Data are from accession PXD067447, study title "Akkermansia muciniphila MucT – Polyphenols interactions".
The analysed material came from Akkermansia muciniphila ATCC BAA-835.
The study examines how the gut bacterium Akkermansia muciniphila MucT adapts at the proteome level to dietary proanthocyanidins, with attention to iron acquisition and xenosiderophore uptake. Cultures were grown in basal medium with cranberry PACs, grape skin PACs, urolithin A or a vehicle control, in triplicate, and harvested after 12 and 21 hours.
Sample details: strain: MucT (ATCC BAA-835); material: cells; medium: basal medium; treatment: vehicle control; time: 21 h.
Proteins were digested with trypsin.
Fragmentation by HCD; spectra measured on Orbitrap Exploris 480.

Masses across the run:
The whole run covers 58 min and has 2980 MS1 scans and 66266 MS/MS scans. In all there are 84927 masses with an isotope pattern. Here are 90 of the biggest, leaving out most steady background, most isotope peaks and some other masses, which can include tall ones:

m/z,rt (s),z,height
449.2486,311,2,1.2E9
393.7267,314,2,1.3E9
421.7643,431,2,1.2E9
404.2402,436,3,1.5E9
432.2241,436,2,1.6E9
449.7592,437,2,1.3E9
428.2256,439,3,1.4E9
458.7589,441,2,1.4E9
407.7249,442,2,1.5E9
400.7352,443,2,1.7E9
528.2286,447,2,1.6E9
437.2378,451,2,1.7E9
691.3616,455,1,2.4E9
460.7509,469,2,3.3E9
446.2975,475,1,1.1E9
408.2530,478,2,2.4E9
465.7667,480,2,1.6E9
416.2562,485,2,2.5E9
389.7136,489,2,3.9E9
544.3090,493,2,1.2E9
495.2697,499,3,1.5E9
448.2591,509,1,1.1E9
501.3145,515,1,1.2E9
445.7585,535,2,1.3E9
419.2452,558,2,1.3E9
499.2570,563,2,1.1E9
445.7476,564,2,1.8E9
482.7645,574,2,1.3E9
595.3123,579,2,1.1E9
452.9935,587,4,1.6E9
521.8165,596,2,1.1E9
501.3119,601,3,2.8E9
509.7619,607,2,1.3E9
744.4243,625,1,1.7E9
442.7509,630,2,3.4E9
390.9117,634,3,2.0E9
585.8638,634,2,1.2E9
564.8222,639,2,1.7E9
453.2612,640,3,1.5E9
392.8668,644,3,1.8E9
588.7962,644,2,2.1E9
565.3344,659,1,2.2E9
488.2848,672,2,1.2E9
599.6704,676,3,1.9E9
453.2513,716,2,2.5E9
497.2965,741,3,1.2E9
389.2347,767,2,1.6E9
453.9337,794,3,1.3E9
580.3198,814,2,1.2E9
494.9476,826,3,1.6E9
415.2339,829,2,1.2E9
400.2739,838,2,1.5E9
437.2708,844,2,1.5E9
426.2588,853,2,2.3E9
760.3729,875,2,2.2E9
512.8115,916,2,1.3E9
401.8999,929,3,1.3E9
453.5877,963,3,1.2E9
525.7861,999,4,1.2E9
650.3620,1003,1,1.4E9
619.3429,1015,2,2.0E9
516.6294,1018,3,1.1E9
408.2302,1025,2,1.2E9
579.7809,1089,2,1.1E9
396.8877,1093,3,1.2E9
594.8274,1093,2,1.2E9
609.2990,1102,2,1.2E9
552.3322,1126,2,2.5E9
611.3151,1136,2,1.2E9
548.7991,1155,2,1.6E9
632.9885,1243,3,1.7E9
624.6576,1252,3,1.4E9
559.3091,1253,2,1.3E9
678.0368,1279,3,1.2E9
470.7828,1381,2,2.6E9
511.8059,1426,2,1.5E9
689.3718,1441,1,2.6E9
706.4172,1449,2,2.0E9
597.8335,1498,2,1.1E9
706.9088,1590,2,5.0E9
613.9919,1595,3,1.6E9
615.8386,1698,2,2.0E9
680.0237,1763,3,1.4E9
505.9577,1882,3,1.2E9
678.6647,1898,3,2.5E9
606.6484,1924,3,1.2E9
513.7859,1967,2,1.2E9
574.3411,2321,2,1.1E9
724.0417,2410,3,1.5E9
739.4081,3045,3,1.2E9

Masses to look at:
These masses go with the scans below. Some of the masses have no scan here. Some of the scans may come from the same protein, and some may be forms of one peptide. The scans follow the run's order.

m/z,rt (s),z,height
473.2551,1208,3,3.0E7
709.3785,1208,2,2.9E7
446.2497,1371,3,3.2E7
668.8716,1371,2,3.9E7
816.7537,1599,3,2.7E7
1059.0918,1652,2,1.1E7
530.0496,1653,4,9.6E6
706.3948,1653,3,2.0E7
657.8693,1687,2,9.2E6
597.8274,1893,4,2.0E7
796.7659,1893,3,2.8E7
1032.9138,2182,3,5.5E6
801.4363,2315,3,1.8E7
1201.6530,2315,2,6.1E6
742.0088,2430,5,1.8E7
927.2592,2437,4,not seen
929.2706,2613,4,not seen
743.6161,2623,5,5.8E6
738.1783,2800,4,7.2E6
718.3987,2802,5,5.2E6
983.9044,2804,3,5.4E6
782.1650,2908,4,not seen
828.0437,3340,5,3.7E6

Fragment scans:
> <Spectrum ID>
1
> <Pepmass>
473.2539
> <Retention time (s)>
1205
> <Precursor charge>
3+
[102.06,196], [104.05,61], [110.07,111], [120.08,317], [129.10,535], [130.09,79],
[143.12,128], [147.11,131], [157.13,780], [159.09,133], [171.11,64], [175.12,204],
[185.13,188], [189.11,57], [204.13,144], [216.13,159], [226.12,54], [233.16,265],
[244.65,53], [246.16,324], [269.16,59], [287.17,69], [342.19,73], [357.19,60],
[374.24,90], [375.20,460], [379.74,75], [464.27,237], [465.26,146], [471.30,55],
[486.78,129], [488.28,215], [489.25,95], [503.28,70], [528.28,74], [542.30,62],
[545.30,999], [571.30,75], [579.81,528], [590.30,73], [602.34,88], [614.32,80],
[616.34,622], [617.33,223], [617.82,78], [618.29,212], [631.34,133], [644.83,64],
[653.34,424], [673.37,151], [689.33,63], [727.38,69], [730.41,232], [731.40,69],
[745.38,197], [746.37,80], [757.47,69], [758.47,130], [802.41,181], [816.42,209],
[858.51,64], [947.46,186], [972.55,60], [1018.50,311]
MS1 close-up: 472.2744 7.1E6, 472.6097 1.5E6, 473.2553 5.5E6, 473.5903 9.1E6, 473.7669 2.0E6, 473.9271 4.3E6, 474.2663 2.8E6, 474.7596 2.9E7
Explained peaks: y1 +R (175.12), y2 +A (246.16), y3 +E (375.20), y4 +L (488.28), y4++ (244.65), y5 +G (545.30), y6 +A (616.34), y7 +E (745.38), y8 +A (816.42), y9 +M (947.46), y10 +A (1018.50), b2 +AI (185.13), b6 (602.34), b7 +A (673.37), b8 +E (802.41), y3-H2O (357.19), y5-NH3 (528.28), y7-H2O (727.38), a2 (157.13), int. GL-CO (143.12), int. GL (171.11), int. SK (216.13), int. SKA-H2O (269.16), int. SKA (287.17), imm. E (102.06), imm. M (104.05)
Call: AISKAMAEAGLEAR
ID confidence: 0.99
From: Acetylglutamate kinase (argB, B2URE3)

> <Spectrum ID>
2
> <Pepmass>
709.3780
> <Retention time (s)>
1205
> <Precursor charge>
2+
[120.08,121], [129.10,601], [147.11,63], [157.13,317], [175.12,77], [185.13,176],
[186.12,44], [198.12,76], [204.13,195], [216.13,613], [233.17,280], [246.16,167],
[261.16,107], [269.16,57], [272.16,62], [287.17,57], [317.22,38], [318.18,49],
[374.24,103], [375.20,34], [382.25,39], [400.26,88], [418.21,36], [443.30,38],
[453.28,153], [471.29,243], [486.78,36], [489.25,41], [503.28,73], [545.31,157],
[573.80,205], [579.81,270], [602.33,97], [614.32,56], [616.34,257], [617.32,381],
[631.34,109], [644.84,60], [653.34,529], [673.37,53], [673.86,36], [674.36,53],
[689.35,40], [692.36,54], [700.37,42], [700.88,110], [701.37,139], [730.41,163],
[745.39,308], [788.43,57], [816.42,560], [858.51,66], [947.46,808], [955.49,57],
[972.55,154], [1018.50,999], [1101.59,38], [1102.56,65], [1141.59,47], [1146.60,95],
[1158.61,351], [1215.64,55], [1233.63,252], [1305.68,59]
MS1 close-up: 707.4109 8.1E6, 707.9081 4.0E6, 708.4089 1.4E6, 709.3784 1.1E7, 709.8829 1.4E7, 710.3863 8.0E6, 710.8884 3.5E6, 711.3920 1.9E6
Same neutral mass as scan 1, at another charge and at about the same time. Shared peaks include scan 1's y2, y3, y5, y6, y7, y8, y9 and y10.
Explained peaks: y1 +R (175.12), y2 +A (246.16), y3 +E (375.20), y5 +GL (545.31), y6 +A (616.34), y7 +E (745.39), y8 +A (816.42), y9 +M (947.46), y10 +A (1018.50), y11 +K (1146.60), y11++ (573.80), y12 +S (1233.63), y12++ (617.32), y13++ +I (673.86), b2 +AI (185.13), b3 +S (272.16), b4 +K (400.26), b5 +A (471.29), b6 +M (602.33), b7 +A (673.37), b4-H2O (382.25), b5-H2O (453.28), a2 (157.13), a5 (443.30), precursor-H2O++ (700.37), int. SK-H2O (198.12), int. SK (216.13), int. SKA-H2O (269.16), int. SKA (287.17), int. SKAM (418.21), y13++ iso1 (674.36)
Call: AISKAMAEAGLEAR
ID confidence: 0.99
From: Acetylglutamate kinase (argB, B2URE3)

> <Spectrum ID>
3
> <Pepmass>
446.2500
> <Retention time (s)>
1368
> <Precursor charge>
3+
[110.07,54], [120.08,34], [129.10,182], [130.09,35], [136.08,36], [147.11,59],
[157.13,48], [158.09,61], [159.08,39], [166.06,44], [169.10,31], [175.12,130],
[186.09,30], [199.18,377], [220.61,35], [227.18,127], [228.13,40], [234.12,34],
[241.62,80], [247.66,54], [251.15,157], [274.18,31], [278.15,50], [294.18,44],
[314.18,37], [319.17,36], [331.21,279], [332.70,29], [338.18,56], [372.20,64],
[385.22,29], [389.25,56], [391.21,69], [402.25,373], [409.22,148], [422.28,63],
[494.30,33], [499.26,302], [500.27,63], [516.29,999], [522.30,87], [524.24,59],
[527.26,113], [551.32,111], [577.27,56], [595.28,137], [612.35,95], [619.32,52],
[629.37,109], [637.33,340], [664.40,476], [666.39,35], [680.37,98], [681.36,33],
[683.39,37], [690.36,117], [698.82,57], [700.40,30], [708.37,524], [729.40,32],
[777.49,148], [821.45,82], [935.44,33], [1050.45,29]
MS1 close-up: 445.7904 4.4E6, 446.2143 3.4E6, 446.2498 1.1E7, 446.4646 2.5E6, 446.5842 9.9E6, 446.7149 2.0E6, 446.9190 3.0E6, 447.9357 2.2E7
Explained peaks: y1 +R (175.12), y2 +V (274.18), y3 +G (331.21), y4 +A (402.25), y5 +N (516.29), y6 +L (629.37), b2 +IH (251.15), b3 +S (338.18), b4 +A (409.22), b5 +I (522.30), b6 +D (637.33), b6++ (319.17), b7 +A (708.37), b8 +L (821.45), y1-NH3 (158.09), y3-NH3 (314.18), y4-NH3 (385.22), y5-NH3 (499.26), y6-NH3 (612.35), b4-H2O (391.21), b6-H2O (619.32), b7-H2O (690.36), a7 (680.37), int. SA (159.08), int. NA (186.09), int. LN (228.13), imm. H (110.07)
Call: IHSAIDALNAGVR
ID confidence: 0.99
From: Acetylglutamate kinase (argB, B2URE3)
Probably co-isolated: LLLEKFK (2+, m/z 445.79): y1 (147.11), b2 (227.18), y2 (294.18), y3 (422.28), y4 (551.32), y5 (664.40), y6 (777.49)

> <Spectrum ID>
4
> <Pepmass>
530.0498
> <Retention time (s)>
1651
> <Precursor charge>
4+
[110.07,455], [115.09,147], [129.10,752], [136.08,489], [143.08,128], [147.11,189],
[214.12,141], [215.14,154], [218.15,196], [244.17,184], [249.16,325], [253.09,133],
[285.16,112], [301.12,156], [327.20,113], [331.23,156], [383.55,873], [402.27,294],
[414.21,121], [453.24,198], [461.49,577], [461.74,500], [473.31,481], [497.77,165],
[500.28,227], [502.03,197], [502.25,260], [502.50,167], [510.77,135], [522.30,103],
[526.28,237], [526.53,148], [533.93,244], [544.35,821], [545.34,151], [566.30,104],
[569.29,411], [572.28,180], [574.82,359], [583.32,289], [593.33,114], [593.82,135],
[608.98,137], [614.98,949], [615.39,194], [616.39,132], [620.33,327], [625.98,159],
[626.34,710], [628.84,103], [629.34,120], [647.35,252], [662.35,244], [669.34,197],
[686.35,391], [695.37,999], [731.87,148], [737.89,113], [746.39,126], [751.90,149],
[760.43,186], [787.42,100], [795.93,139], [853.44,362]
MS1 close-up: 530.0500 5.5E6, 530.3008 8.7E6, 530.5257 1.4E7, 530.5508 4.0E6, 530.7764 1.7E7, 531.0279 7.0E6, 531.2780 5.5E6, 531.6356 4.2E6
Explained peaks: y1 +K (147.11), y2 +A (218.15), y3 +L (331.23), y4 +A (402.27), y5 +A (473.31), y6 +A (544.35), y7 +A (615.39), b13++ (695.37), b14++ +L (751.90), b15++ +A (787.42), y1-H2O (129.10), b7-NH3 (746.39), b11-H2O++ (593.33), b11-NH3++ (593.82), b12-H2O++ (628.84), b12-NH3++ (629.34), b13-H2O++ (686.35), a2 (215.14), int. AAA (214.12), int. VNA (285.16), int. LNV (327.20), imm. H (110.07)
Call: ELGTHKPLNVNADLAAAALAK
ID confidence: 0.90
From: Acetylglutamate kinase (argB, B2URE3)

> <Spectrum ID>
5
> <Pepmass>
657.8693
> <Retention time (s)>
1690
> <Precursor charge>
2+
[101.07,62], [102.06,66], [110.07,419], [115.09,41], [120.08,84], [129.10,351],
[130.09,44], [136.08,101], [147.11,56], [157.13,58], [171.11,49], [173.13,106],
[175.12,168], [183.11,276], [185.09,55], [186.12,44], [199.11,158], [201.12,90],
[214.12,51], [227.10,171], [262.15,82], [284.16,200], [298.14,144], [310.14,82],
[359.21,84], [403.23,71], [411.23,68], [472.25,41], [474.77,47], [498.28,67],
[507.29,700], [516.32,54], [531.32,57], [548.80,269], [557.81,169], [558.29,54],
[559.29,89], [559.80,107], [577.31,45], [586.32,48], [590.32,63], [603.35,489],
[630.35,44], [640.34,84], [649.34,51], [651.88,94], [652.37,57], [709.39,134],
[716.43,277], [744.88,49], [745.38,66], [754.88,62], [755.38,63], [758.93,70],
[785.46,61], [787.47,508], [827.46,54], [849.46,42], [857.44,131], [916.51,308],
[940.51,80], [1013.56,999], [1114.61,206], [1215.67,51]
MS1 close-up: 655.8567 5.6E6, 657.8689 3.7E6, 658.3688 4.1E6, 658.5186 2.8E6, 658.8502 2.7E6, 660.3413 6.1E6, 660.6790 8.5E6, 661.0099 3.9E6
Explained peaks: y1 +R (175.12), y3 +VE (403.23), y4 +I (516.32), y5 +S (603.35), y6 +I (716.43), y7 +A (787.47), y8 +E (916.51), y9 +P (1013.56), y9++ (507.29), y10 +T (1114.61), y10++ (557.81), y11 +T (1215.67), b2 +VT (201.12), y5-NH3 (586.32), y9-H2O++ (498.28), y10-H2O++ (548.80), b2-H2O (183.11), b3-H2O (284.16), a2 (173.13), int. TP-CO (171.11), int. TP (199.11), int. PE (227.10), int. PEA (298.14), imm. E (102.06)
Call: VTTPEAISIVER
ID confidence: 0.99
From: Acetylglutamate kinase (argB, B2URE3)

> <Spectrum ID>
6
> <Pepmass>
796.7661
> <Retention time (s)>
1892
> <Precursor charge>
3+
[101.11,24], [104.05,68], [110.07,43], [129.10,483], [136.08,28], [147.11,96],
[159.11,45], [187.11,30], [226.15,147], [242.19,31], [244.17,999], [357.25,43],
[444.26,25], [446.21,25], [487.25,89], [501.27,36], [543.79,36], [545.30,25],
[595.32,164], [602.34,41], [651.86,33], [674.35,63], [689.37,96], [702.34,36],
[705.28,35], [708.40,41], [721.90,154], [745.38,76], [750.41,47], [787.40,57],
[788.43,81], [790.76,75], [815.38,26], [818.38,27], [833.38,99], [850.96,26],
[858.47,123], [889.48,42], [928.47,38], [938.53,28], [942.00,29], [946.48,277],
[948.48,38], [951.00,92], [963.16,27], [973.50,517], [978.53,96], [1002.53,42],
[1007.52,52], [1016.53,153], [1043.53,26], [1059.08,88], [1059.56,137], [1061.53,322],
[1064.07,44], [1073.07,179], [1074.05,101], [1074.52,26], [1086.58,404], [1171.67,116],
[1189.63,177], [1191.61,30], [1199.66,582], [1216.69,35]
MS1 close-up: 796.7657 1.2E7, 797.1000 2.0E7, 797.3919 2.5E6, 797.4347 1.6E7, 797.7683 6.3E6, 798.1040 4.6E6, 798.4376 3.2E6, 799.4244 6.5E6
Explained peaks: y1 +K (147.11), y2 +P (244.17), y6 (602.34), y7 +S (689.37), y8 +V (788.43), y9 +T (889.48), y11 +DG (1061.53), y12 +K (1189.63), y12++ (595.32), y13++ +I (651.86), y14++ +L (708.40), b2 +SV (187.11), b4 +TR (444.26), b5 +T (545.30), b6 +E (674.35), b7 +A (745.38), b8 +L (858.47), b9 +D (973.50), b9++ (487.25), b10 +L (1086.58), b10++ (543.79), b11 +I (1199.66), b13++ +KD (721.90), b14++ +G (750.41), b19++ (951.00), b20++ +M (1016.53), b21++ +I (1073.07), y1-H2O (129.10), y2-H2O (226.15), y11-H2O (1043.53), b19-H2O++ (942.00), b20-H2O++ (1007.52), a2 (159.11), a11 (1171.67), precursor-H2O+++ (790.76), int. IK (242.19), imm. K (101.11), imm. M (104.05)
Call: SVTRTEALDLIKDGTVSGGMIPK
ID confidence: 0.99
From: Acetylglutamate kinase (argB, B2URE3)

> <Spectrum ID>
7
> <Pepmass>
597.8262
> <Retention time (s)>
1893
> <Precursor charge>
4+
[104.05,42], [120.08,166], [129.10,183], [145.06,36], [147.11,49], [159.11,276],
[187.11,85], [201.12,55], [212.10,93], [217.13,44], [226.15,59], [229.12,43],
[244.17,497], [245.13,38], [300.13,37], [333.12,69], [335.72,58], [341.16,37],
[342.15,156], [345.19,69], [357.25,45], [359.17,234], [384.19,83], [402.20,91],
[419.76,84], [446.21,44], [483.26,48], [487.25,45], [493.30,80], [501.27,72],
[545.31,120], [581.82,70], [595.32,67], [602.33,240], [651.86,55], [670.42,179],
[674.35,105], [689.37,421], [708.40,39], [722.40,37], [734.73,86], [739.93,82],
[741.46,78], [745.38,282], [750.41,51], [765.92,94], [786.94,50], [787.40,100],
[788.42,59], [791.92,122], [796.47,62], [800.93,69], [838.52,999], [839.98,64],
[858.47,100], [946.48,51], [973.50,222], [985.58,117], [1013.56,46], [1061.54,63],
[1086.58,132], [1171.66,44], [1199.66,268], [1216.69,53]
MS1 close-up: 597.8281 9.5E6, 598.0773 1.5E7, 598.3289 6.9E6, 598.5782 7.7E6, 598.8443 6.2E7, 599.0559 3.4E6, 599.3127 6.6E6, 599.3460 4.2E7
Same neutral mass as scan 6, in a different charge state and at about the same time. Shared peaks include scan 6's y1, y2, y6, y7, y11, y12++, y13++ and y14++.
Explained peaks: y1 +K (147.11), y2 +P (244.17), y3 +I (357.25), y6 +GGM (602.33), y7 +S (689.37), y7++ (345.19), y11 (1061.54), y12++ +K (595.32), y13++ +I (651.86), y14++ +L (708.40), y15++ +D (765.92), y21+++ (734.73), b2 +SV (187.11), b6 (674.35), b7 +A (745.38), b8 +L (858.47), b9 +D (973.50), b9++ (487.25), b10 +L (1086.58), b11 +I (1199.66), b14++ +KDG (750.41), b15++ +T (800.93), y1-H2O (129.10), y2-H2O (226.15), b15-H2O++ (791.92), a2 (159.11), a11 (1171.66), int. SG (145.06), int. VT (201.12), int. LD (229.12), int. SGGM (333.12), int. KDGT (402.20), imm. M (104.05)
Call: SVTRTEALDLIKDGTVSGGMIPK
ID confidence: 0.99
From: Acetylglutamate kinase (argB, B2URE3)

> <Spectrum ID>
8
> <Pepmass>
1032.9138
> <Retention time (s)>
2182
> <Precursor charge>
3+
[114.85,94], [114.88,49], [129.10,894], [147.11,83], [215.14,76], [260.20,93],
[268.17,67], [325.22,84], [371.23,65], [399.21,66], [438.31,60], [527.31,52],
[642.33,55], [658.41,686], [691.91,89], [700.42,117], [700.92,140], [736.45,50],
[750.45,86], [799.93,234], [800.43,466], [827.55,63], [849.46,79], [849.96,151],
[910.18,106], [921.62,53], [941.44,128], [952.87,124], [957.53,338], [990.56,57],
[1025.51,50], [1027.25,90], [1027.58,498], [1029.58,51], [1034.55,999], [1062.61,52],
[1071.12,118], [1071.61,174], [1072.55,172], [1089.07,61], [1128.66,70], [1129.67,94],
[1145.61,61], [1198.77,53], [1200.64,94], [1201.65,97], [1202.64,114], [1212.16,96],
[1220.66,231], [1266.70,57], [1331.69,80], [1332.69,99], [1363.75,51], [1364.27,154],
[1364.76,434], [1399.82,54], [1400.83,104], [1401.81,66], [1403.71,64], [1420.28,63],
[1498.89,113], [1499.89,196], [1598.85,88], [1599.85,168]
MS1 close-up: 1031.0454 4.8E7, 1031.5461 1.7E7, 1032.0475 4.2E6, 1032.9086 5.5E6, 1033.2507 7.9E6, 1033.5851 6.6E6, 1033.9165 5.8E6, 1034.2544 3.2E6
Explained peaks: y1 +K (147.11), y2 +I (260.20), y6 (658.41), y9 +PSD (957.53), y10 +D (1072.55), y11 +K (1200.64), y12 +M (1331.69), y15 +PGI (1598.85), y15++ (799.93), y16++ +V (849.46), y22++ (1201.65), y25++ +PVK (1363.75), b3 +ELK (371.23), b8 (921.62), b12 (1399.82), b12++ (700.42), b13 +V (1498.89), y1-H2O (129.10), a2 (215.14), int. PGI (268.17), int. KPV (325.22), int. LKPV (438.31), int. PGIMK (527.31), int. PGIMKD (642.33), b12++ iso1 (700.92), y16++ iso1 (849.96), y12 iso1 (1332.69), b13 iso1 (1499.89), y15 iso1 (1599.85)
Call: ELKPVKLIYISDVPGIMKDPSDPSTLIK
ID confidence: 0.90
From: Acetylglutamate kinase (argB, B2URE3)

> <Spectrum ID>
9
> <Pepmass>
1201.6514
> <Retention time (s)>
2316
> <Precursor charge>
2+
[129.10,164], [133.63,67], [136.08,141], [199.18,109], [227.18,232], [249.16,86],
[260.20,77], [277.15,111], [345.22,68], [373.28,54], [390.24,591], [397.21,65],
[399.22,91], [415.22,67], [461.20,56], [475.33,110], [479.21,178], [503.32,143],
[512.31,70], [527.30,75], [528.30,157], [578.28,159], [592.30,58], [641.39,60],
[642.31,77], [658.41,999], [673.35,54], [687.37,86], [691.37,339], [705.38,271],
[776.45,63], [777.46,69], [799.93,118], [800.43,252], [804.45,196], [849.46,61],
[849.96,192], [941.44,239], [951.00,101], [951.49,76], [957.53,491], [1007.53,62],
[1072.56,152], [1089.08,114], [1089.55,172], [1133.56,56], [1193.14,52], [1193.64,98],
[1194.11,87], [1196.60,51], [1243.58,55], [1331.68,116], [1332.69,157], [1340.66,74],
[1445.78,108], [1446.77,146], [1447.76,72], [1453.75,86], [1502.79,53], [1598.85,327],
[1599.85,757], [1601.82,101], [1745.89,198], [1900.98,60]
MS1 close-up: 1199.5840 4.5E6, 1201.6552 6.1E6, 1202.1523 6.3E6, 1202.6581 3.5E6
Compared with scan 8, the neutral mass is about 694.43 Da lighter. The peaks in common include scan 8's y2, y6, y9, y10, y12, y15, y15++ and y16++. Moved by the same mass: that scan's b12 to 705.38 (b6 here), b13 to 804.45 (b7 here).
Explained peaks: y2 +IK (260.20), y3 +L (373.28), y6 +PST (658.41), y9 +PSD (957.53), y10 +D (1072.56), y12 +MK (1331.68), y15 +PGI (1598.85), y15++ (799.93), y16++ +V (849.46), b2 +LI (227.18), b3 +Y (390.24), b4 +I (503.32), b6 +SD (705.38), b7 +V (804.45), b13 (1445.78), y1-H2O (129.10), y6-NH3 (641.39), b6-H2O (687.37), a2 (199.18), a4 (475.33), a7 (776.45), precursor-NH3++ (1193.14), int. IY-CO (249.16), int. IY (277.15), int. ISDV (415.22), int. YISD (479.21), int. PSTLI (512.31), int. PGIMK (527.30), imm. Y (136.08), precursor-NH3++ iso1 (1193.64), y12 iso1 (1332.69), b13 iso1 (1446.77)
Call: LIYISDVPGIMKDPSDPSTLIK
ID confidence: 0.99
From: Acetylglutamate kinase (argB, B2URE3)

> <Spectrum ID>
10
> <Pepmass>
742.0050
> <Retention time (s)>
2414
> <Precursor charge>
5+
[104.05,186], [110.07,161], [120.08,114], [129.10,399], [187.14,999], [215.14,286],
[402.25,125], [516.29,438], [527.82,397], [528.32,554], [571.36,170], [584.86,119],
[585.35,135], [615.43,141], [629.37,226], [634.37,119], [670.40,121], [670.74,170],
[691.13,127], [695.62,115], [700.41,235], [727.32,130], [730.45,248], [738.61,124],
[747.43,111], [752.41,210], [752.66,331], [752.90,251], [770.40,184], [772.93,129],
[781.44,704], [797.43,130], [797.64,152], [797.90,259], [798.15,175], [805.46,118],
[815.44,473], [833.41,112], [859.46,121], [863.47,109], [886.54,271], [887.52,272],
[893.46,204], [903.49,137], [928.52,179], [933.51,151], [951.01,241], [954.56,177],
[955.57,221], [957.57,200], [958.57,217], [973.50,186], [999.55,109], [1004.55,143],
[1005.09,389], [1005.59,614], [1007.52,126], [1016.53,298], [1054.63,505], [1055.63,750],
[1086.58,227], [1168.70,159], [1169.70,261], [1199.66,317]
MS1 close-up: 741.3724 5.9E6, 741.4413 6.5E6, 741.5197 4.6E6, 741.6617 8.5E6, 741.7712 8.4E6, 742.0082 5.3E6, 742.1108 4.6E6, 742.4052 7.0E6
Against scan 6, this peptide measures about 1317.71 Da heavier. Recurring here: that scan's b9, b10, b11, b19++ and b20++.
Explained peaks: y4 (402.25), y5 +N (516.29), y6 +L (629.37), y7 +A (700.41), y8 +D (815.44), y9 +I (928.52), y10 +A (999.55), y15++ (781.44), b9 (973.50), b10 +L (1086.58), b11 +I (1199.66), b19++ (951.01), b20++ +M (1016.53), y8-H2O (797.43), y15-NH3++ (772.93), b20-H2O++ (1007.52), int. PKIHSA (634.37), imm. M (104.05), imm. H (110.07)
Call: SVTRTEALDLIKDGTVSGGMIPKIHSAIDALNAGVR
ID confidence: 0.90
From: Acetylglutamate kinase (argB, B2URE3)
Probably co-isolated: TIDELKKLNLPAGVDITIRI (3+, m/z 741.44): b2 (215.14), y6 (730.45), y8 (886.54), y9 (957.57), y10 (1054.63), b10 (1168.70)

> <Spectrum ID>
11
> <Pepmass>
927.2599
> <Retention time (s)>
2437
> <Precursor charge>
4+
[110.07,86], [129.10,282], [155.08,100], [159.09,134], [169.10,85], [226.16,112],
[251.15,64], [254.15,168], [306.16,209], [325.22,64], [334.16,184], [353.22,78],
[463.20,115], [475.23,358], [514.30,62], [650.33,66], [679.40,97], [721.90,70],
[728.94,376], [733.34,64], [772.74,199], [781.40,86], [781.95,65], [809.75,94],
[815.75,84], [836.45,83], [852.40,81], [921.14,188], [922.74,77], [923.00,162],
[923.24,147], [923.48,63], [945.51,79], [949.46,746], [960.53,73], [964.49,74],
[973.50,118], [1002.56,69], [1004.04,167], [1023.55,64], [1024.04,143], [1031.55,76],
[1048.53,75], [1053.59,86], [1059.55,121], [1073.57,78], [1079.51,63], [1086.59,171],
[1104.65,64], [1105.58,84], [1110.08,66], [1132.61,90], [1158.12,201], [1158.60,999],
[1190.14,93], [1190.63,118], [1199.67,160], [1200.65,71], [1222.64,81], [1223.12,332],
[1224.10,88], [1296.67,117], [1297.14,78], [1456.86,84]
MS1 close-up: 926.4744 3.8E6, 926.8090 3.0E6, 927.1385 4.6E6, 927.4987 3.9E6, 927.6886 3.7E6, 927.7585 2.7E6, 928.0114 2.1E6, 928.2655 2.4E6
The same neutral mass as scan 10, at another charge and at about the same time. Recurring here: scan 10's b9, b10 and b11.
Explained peaks: y19++ (960.53), y20++ +S (1004.04), y21++ +V (1053.59), y23++ +GT (1132.61), y24++ +D (1190.14), y25+++ +K (836.45), b9 (973.50), b10 +L (1086.59), b11 +I (1199.67), b13++ +KD (721.90), b2-H2O (169.10), precursor-H2O++++ (922.74), precursor-NH3++++ (923.00), imm. H (110.07), precursor-NH3++++ iso1 (923.24)
Call: SVTRTEALDLIKDGTVSGGMIPKIHSAIDALNAGVR
ID confidence: 0.60
From: Acetylglutamate kinase (argB, B2URE3), if the peptide is right

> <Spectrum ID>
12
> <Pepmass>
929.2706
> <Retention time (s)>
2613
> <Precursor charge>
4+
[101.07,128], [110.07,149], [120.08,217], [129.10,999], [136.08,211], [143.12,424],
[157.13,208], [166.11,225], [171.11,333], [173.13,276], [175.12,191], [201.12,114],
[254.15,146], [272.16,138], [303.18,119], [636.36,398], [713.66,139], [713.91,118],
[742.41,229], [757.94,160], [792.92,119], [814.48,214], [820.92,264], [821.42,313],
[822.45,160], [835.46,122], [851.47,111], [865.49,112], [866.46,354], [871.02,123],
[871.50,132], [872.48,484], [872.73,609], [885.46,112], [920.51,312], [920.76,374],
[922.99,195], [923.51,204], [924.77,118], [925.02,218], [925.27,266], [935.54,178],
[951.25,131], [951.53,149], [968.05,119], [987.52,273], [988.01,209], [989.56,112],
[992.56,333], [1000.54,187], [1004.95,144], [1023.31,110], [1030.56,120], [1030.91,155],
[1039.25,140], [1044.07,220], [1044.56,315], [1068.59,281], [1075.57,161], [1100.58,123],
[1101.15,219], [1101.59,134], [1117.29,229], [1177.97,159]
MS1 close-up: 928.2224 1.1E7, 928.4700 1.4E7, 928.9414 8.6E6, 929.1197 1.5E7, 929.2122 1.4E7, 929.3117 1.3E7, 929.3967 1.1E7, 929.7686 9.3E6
Explained peaks: y1 +R (175.12), y2 +Q (303.18), y6 (814.48), y8 +TE (1044.56), y9 +G (1101.59), y11++ +GI (636.36), y13++ +PD (742.41), y14++ +T (792.92), y15++ +F (866.46), y16++ +I (922.99), y17++ +E (987.52), y18++ +L (1044.07), y27+++ (1030.56), y29+++ +FI (1117.29), y30++++ +H (872.48), b13++ (757.94), b15++ +LL (871.02), b16++ +E (935.54), precursor-H2O++++ (924.77), precursor-NH3++++ (925.02), int. IGT-H2O (254.15), int. IGT (272.16), imm. Q (101.07), imm. H (110.07), imm. F (120.08), y30++++ iso1 (872.73), precursor-NH3++++ iso1 (925.27)
Call: KVHFIDGRLPHTLLLEIFTPDGIGTEIIREQR
ID confidence: 0.90
From: Acetylglutamate kinase (argB, B2URE3)

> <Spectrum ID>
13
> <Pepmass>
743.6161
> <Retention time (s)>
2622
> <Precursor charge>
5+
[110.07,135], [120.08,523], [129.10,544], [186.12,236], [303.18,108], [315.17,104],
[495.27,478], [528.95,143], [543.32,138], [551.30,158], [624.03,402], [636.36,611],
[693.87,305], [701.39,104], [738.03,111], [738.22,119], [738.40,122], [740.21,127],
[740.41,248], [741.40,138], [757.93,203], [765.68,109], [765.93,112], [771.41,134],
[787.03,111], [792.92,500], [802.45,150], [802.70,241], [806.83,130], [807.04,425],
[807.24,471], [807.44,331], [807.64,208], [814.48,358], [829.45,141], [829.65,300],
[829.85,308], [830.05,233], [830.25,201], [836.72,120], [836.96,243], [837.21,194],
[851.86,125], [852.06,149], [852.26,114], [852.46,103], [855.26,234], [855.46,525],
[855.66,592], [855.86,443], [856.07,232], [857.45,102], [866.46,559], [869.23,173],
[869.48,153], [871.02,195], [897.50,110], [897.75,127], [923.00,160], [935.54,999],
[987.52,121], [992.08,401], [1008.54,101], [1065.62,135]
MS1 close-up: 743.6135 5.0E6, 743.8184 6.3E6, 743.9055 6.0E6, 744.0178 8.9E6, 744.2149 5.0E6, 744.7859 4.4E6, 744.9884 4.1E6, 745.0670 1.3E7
Same neutral mass as scan 12, in a different charge state and at about the same time. Shared peaks include that scan's b15++, b16++, y2, y11++, y14++, y15++, y16++ and y17++.
Explained peaks: y2 +QR (303.18), y9++ (551.30), y11++ +GI (636.36), y12++ +D (693.87), y13+++ +P (495.27), y14++ +T (792.92), y14+++ (528.95), y15++ +F (866.46), y16++ +I (923.00), y17++ +E (987.52), b6 (740.41), b13++ (757.93), b14+++ +L (543.32), b15++ +L (871.02), b16++ +E (935.54), b16+++ (624.03), b17++ +I (992.08), b18++ +F (1065.62), y15-H2O++ (857.45), precursor-NH3^5 (740.21), imm. H (110.07), imm. F (120.08)
Call: KVHFIDGRLPHTLLLEIFTPDGIGTEIIREQR
ID confidence: 0.90
From: Acetylglutamate kinase (argB, B2URE3)

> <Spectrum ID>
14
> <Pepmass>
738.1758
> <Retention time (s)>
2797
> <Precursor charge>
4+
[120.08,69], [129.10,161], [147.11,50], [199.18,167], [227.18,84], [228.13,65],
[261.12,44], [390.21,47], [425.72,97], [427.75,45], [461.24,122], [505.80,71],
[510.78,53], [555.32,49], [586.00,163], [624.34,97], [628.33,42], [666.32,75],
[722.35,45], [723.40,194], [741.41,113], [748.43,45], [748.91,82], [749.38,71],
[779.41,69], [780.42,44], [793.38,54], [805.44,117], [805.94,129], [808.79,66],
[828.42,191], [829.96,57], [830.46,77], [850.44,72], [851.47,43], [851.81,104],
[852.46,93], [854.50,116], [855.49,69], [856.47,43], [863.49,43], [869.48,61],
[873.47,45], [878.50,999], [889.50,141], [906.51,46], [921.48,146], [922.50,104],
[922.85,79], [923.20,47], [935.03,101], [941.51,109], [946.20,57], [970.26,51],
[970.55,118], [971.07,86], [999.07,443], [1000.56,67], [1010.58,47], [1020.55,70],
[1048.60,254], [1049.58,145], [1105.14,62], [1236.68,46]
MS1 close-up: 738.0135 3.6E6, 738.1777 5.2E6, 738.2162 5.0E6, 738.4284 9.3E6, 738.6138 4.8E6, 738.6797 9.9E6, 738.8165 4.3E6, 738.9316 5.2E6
Explained peaks: y1 +K (147.11), y12++ (748.43), y13++ +Y (829.96), y14++ +P (878.50), y14+++ (586.00), y15++ +L (935.03), y16++ +A (970.55), y17++ +G (999.07), y18++ +V (1048.60), y19++ +I (1105.14), y25+++ (946.20), b2 +LI (227.18), b5 +EQA (555.32), b7 +SV (741.41), b8 +I (854.50), b10 +VG (1010.58), y1-H2O (129.10), y14-H2O++ (869.48), b6-H2O (624.34), b7-H2O (723.40), a2 (199.18), int. VGA (228.13), int. PY (261.12), imm. F (120.08), y13++ iso1 (830.46)
Call: LIEQASVIVGALPYLQAYRDKTFLIK
ID confidence: 0.90
From: Acetylglutamate kinase (argB, B2URE3)

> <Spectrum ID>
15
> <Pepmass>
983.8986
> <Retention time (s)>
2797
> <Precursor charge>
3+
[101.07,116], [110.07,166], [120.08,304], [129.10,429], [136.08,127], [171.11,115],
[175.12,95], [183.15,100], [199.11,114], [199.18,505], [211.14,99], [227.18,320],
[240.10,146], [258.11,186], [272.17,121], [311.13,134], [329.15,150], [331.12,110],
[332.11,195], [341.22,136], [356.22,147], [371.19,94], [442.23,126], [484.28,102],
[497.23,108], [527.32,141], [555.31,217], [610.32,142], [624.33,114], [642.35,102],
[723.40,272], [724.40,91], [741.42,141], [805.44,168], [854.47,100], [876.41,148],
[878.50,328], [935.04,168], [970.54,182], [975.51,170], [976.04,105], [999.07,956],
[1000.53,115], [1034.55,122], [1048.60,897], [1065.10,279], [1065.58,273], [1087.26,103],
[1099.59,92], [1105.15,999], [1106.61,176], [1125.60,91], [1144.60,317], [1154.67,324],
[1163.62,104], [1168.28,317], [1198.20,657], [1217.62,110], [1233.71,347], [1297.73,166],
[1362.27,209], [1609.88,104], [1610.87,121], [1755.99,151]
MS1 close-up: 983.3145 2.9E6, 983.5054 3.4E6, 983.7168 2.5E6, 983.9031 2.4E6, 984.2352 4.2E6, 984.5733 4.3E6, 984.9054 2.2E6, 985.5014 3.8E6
The same neutral mass as scan 14, at another charge and at about the same time. Shared peaks include scan 14's b2, b5, b7, y14++, y15++, y17++, y18++ and y19++.
Explained peaks: y14 (1755.99), y14++ (878.50), y15++ +L (935.04), y17++ +GA (999.07), y18++ +V (1048.60), y19++ +I (1105.15), y20++ +V (1154.67), y21++ +S (1198.20), y22++ +A (1233.71), y23++ +Q (1297.73), y24++ +E (1362.27), b2 +LI (227.18), b3 +E (356.22), b4 +Q (484.28), b5 +A (555.31), b6 +S (642.35), b7 +V (741.42), y1-H2O (129.10), b6-H2O (624.33), b7-H2O (723.40), b7-NH3 (724.40), a2 (199.18), a5 (527.32), int. LP-CO (183.15), int. LP (211.14), int. EQ-H2O (240.10), int. EQ (258.11), int. EQA-H2O (311.13), int. EQA (329.15), int. IVGA (341.22), int. IEQ (371.19), int. IEQA (442.23), imm. Q (101.07), imm. F (120.08), imm. Y (136.08)
Call: LIEQASVIVGALPYLQAYRDKTFLIK
ID confidence: 0.90
From: Acetylglutamate kinase (argB, B2URE3)

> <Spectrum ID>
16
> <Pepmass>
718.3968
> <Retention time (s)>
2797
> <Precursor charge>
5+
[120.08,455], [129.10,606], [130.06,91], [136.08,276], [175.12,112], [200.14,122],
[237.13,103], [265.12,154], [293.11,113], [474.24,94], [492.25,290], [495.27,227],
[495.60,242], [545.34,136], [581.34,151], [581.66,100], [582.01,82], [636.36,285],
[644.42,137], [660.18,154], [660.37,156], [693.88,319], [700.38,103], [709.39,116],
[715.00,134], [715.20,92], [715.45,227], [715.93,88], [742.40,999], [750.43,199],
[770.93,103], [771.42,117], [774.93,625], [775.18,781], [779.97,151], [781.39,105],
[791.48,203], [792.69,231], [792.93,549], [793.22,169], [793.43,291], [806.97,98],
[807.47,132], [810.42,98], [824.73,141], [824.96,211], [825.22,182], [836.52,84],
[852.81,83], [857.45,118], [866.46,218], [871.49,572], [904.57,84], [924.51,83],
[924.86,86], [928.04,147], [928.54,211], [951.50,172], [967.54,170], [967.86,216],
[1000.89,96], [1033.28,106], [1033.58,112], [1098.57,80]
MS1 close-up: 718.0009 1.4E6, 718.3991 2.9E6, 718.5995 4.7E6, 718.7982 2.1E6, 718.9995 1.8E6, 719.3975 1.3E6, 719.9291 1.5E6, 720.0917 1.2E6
Explained peaks: y1 +R (175.12), y11++ (636.36), y13++ +PD (742.40), y13+++ (495.27), y14++ +T (792.93), y15++ +F (866.46), b2 +VH (237.13), b12++ (693.88), b13++ +L (750.43), b14++ +L (806.97), b15++ +E (871.49), b15+++ (581.34), b16++ +I (928.04), y15-H2O++ (857.45), imm. F (120.08), y13+++ iso1 (495.60), b16++ iso1 (928.54)
Call: VHFIDGRLPHTLLLEIFTPDGIGTEIIREQR as its M+2 isotope
ID confidence: 0.90
From: Acetylglutamate kinase (argB, B2URE3)

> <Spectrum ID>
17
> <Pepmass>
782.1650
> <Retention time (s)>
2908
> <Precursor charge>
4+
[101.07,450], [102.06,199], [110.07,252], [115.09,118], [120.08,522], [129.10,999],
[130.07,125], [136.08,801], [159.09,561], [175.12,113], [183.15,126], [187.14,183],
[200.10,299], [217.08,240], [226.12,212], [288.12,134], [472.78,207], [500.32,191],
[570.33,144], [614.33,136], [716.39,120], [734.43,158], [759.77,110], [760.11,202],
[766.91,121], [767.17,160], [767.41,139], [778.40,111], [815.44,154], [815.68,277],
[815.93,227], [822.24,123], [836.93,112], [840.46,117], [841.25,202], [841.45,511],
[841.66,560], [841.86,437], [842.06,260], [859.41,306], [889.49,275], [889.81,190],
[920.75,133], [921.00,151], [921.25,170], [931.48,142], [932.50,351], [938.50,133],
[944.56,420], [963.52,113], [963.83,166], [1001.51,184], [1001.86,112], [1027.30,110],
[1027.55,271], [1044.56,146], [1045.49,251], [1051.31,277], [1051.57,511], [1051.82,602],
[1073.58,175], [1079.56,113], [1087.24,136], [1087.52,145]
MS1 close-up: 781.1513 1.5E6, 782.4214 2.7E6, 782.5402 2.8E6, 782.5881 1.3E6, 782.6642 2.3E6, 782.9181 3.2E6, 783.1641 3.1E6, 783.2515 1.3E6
Explained peaks: nothing assigned
Call: no peptide assigned

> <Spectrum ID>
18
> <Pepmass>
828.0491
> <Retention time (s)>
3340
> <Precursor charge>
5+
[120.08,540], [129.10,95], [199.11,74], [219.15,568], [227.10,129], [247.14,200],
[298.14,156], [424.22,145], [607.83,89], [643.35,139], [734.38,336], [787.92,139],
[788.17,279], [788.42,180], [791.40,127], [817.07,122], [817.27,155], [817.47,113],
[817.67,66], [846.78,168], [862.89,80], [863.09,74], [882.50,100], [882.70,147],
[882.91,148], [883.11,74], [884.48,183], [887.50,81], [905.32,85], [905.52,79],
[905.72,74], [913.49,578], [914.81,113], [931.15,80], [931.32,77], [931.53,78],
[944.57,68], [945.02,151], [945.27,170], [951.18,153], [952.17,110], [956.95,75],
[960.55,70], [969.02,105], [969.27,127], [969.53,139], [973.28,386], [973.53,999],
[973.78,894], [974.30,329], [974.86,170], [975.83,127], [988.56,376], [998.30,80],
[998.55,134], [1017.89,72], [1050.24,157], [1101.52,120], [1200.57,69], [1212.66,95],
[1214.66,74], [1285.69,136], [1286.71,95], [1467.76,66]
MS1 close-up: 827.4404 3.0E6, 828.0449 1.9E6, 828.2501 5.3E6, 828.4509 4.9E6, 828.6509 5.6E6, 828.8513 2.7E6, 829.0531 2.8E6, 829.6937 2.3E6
Explained peaks: y4 (424.22), y9 (1101.52), y10 +V (1200.57), y13 +PGL (1467.76), y13++ (734.38), y14++ +N (791.40), y23+++ (846.78), y24+++ +I (884.48), y25+++ +S (913.49), y26+++ +I (951.18), y27+++ +A (974.86), y28+++ +E (1017.89), y29+++ +P (1050.24), b2 +FV (247.14), b8 (887.50), b9 +T (988.56), b11 +PE (1214.66), b11++ (607.83), b12 +A (1285.69), b12++ (643.35), y1-H2O (129.10), b23-H2O++ (1212.66), a2 (219.15), int. TP (199.11), int. PE (227.10), int. PEA (298.14), imm. F (120.08)
Call: FVNGLRVTTPEAISIVERTLSGTINPGLVQMFRDYGGK
ID confidence: 0.90
From: Acetylglutamate kinase (argB, B2URE3)

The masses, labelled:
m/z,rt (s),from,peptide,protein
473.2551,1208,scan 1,AISKAMAEAGLEAR,argB
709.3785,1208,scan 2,AISKAMAEAGLEAR,argB
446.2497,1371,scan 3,IHSAIDALNAGVR,argB
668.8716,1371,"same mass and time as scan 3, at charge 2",IHSAIDALNAGVR,argB
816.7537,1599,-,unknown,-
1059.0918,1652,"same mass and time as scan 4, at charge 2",ELGTHKPLNVNADLAAAALAK,argB
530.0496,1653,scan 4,ELGTHKPLNVNADLAAAALAK,argB
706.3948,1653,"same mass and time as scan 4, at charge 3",ELGTHKPLNVNADLAAAALAK,argB
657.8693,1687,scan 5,VTTPEAISIVER,argB
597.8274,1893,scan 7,SVTRTEALDLIKDGTVSGGMIPK,argB
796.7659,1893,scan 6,SVTRTEALDLIKDGTVSGGMIPK,argB
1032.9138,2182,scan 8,ELKPVKLIYISDVPGIMKDPSDPSTLIK,argB
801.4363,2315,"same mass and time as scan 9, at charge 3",LIYISDVPGIMKDPSDPSTLIK,argB
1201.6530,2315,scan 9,LIYISDVPGIMKDPSDPSTLIK,argB
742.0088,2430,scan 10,SVTRTEALDLIKDGTVSGGMIPKIHSAIDALNAGVR,argB
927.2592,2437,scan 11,SVTRTEALDLIKDGTVSGGMIPKIHSAIDALNAGVR (uncertain),"argB, if the peptide is right"
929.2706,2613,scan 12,KVHFIDGRLPHTLLLEIFTPDGIGTEIIREQR,argB
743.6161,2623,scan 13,KVHFIDGRLPHTLLLEIFTPDGIGTEIIREQR,argB
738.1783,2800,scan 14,LIEQASVIVGALPYLQAYRDKTFLIK,argB
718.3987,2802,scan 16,VHFIDGRLPHTLLLEIFTPDGIGTEIIREQR as its M+2 isotope,argB
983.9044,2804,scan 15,LIEQASVIVGALPYLQAYRDKTFLIK,argB
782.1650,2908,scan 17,unknown,-
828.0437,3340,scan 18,FVNGLRVTTPEAISIVERTLSGTINPGLVQMFRDYGGK,argB

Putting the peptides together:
- Scans 1, 2, 3, 4, 5, 6, 7, 8, 9, 10, 12, 13, 14, 15, 16 and 18: 12 peptides of Acetylglutamate kinase (argB, B2URE3). These scans cover residues 8-33, 71-122 and 181-297 of its 297 residues. Scan 11 may belong here too.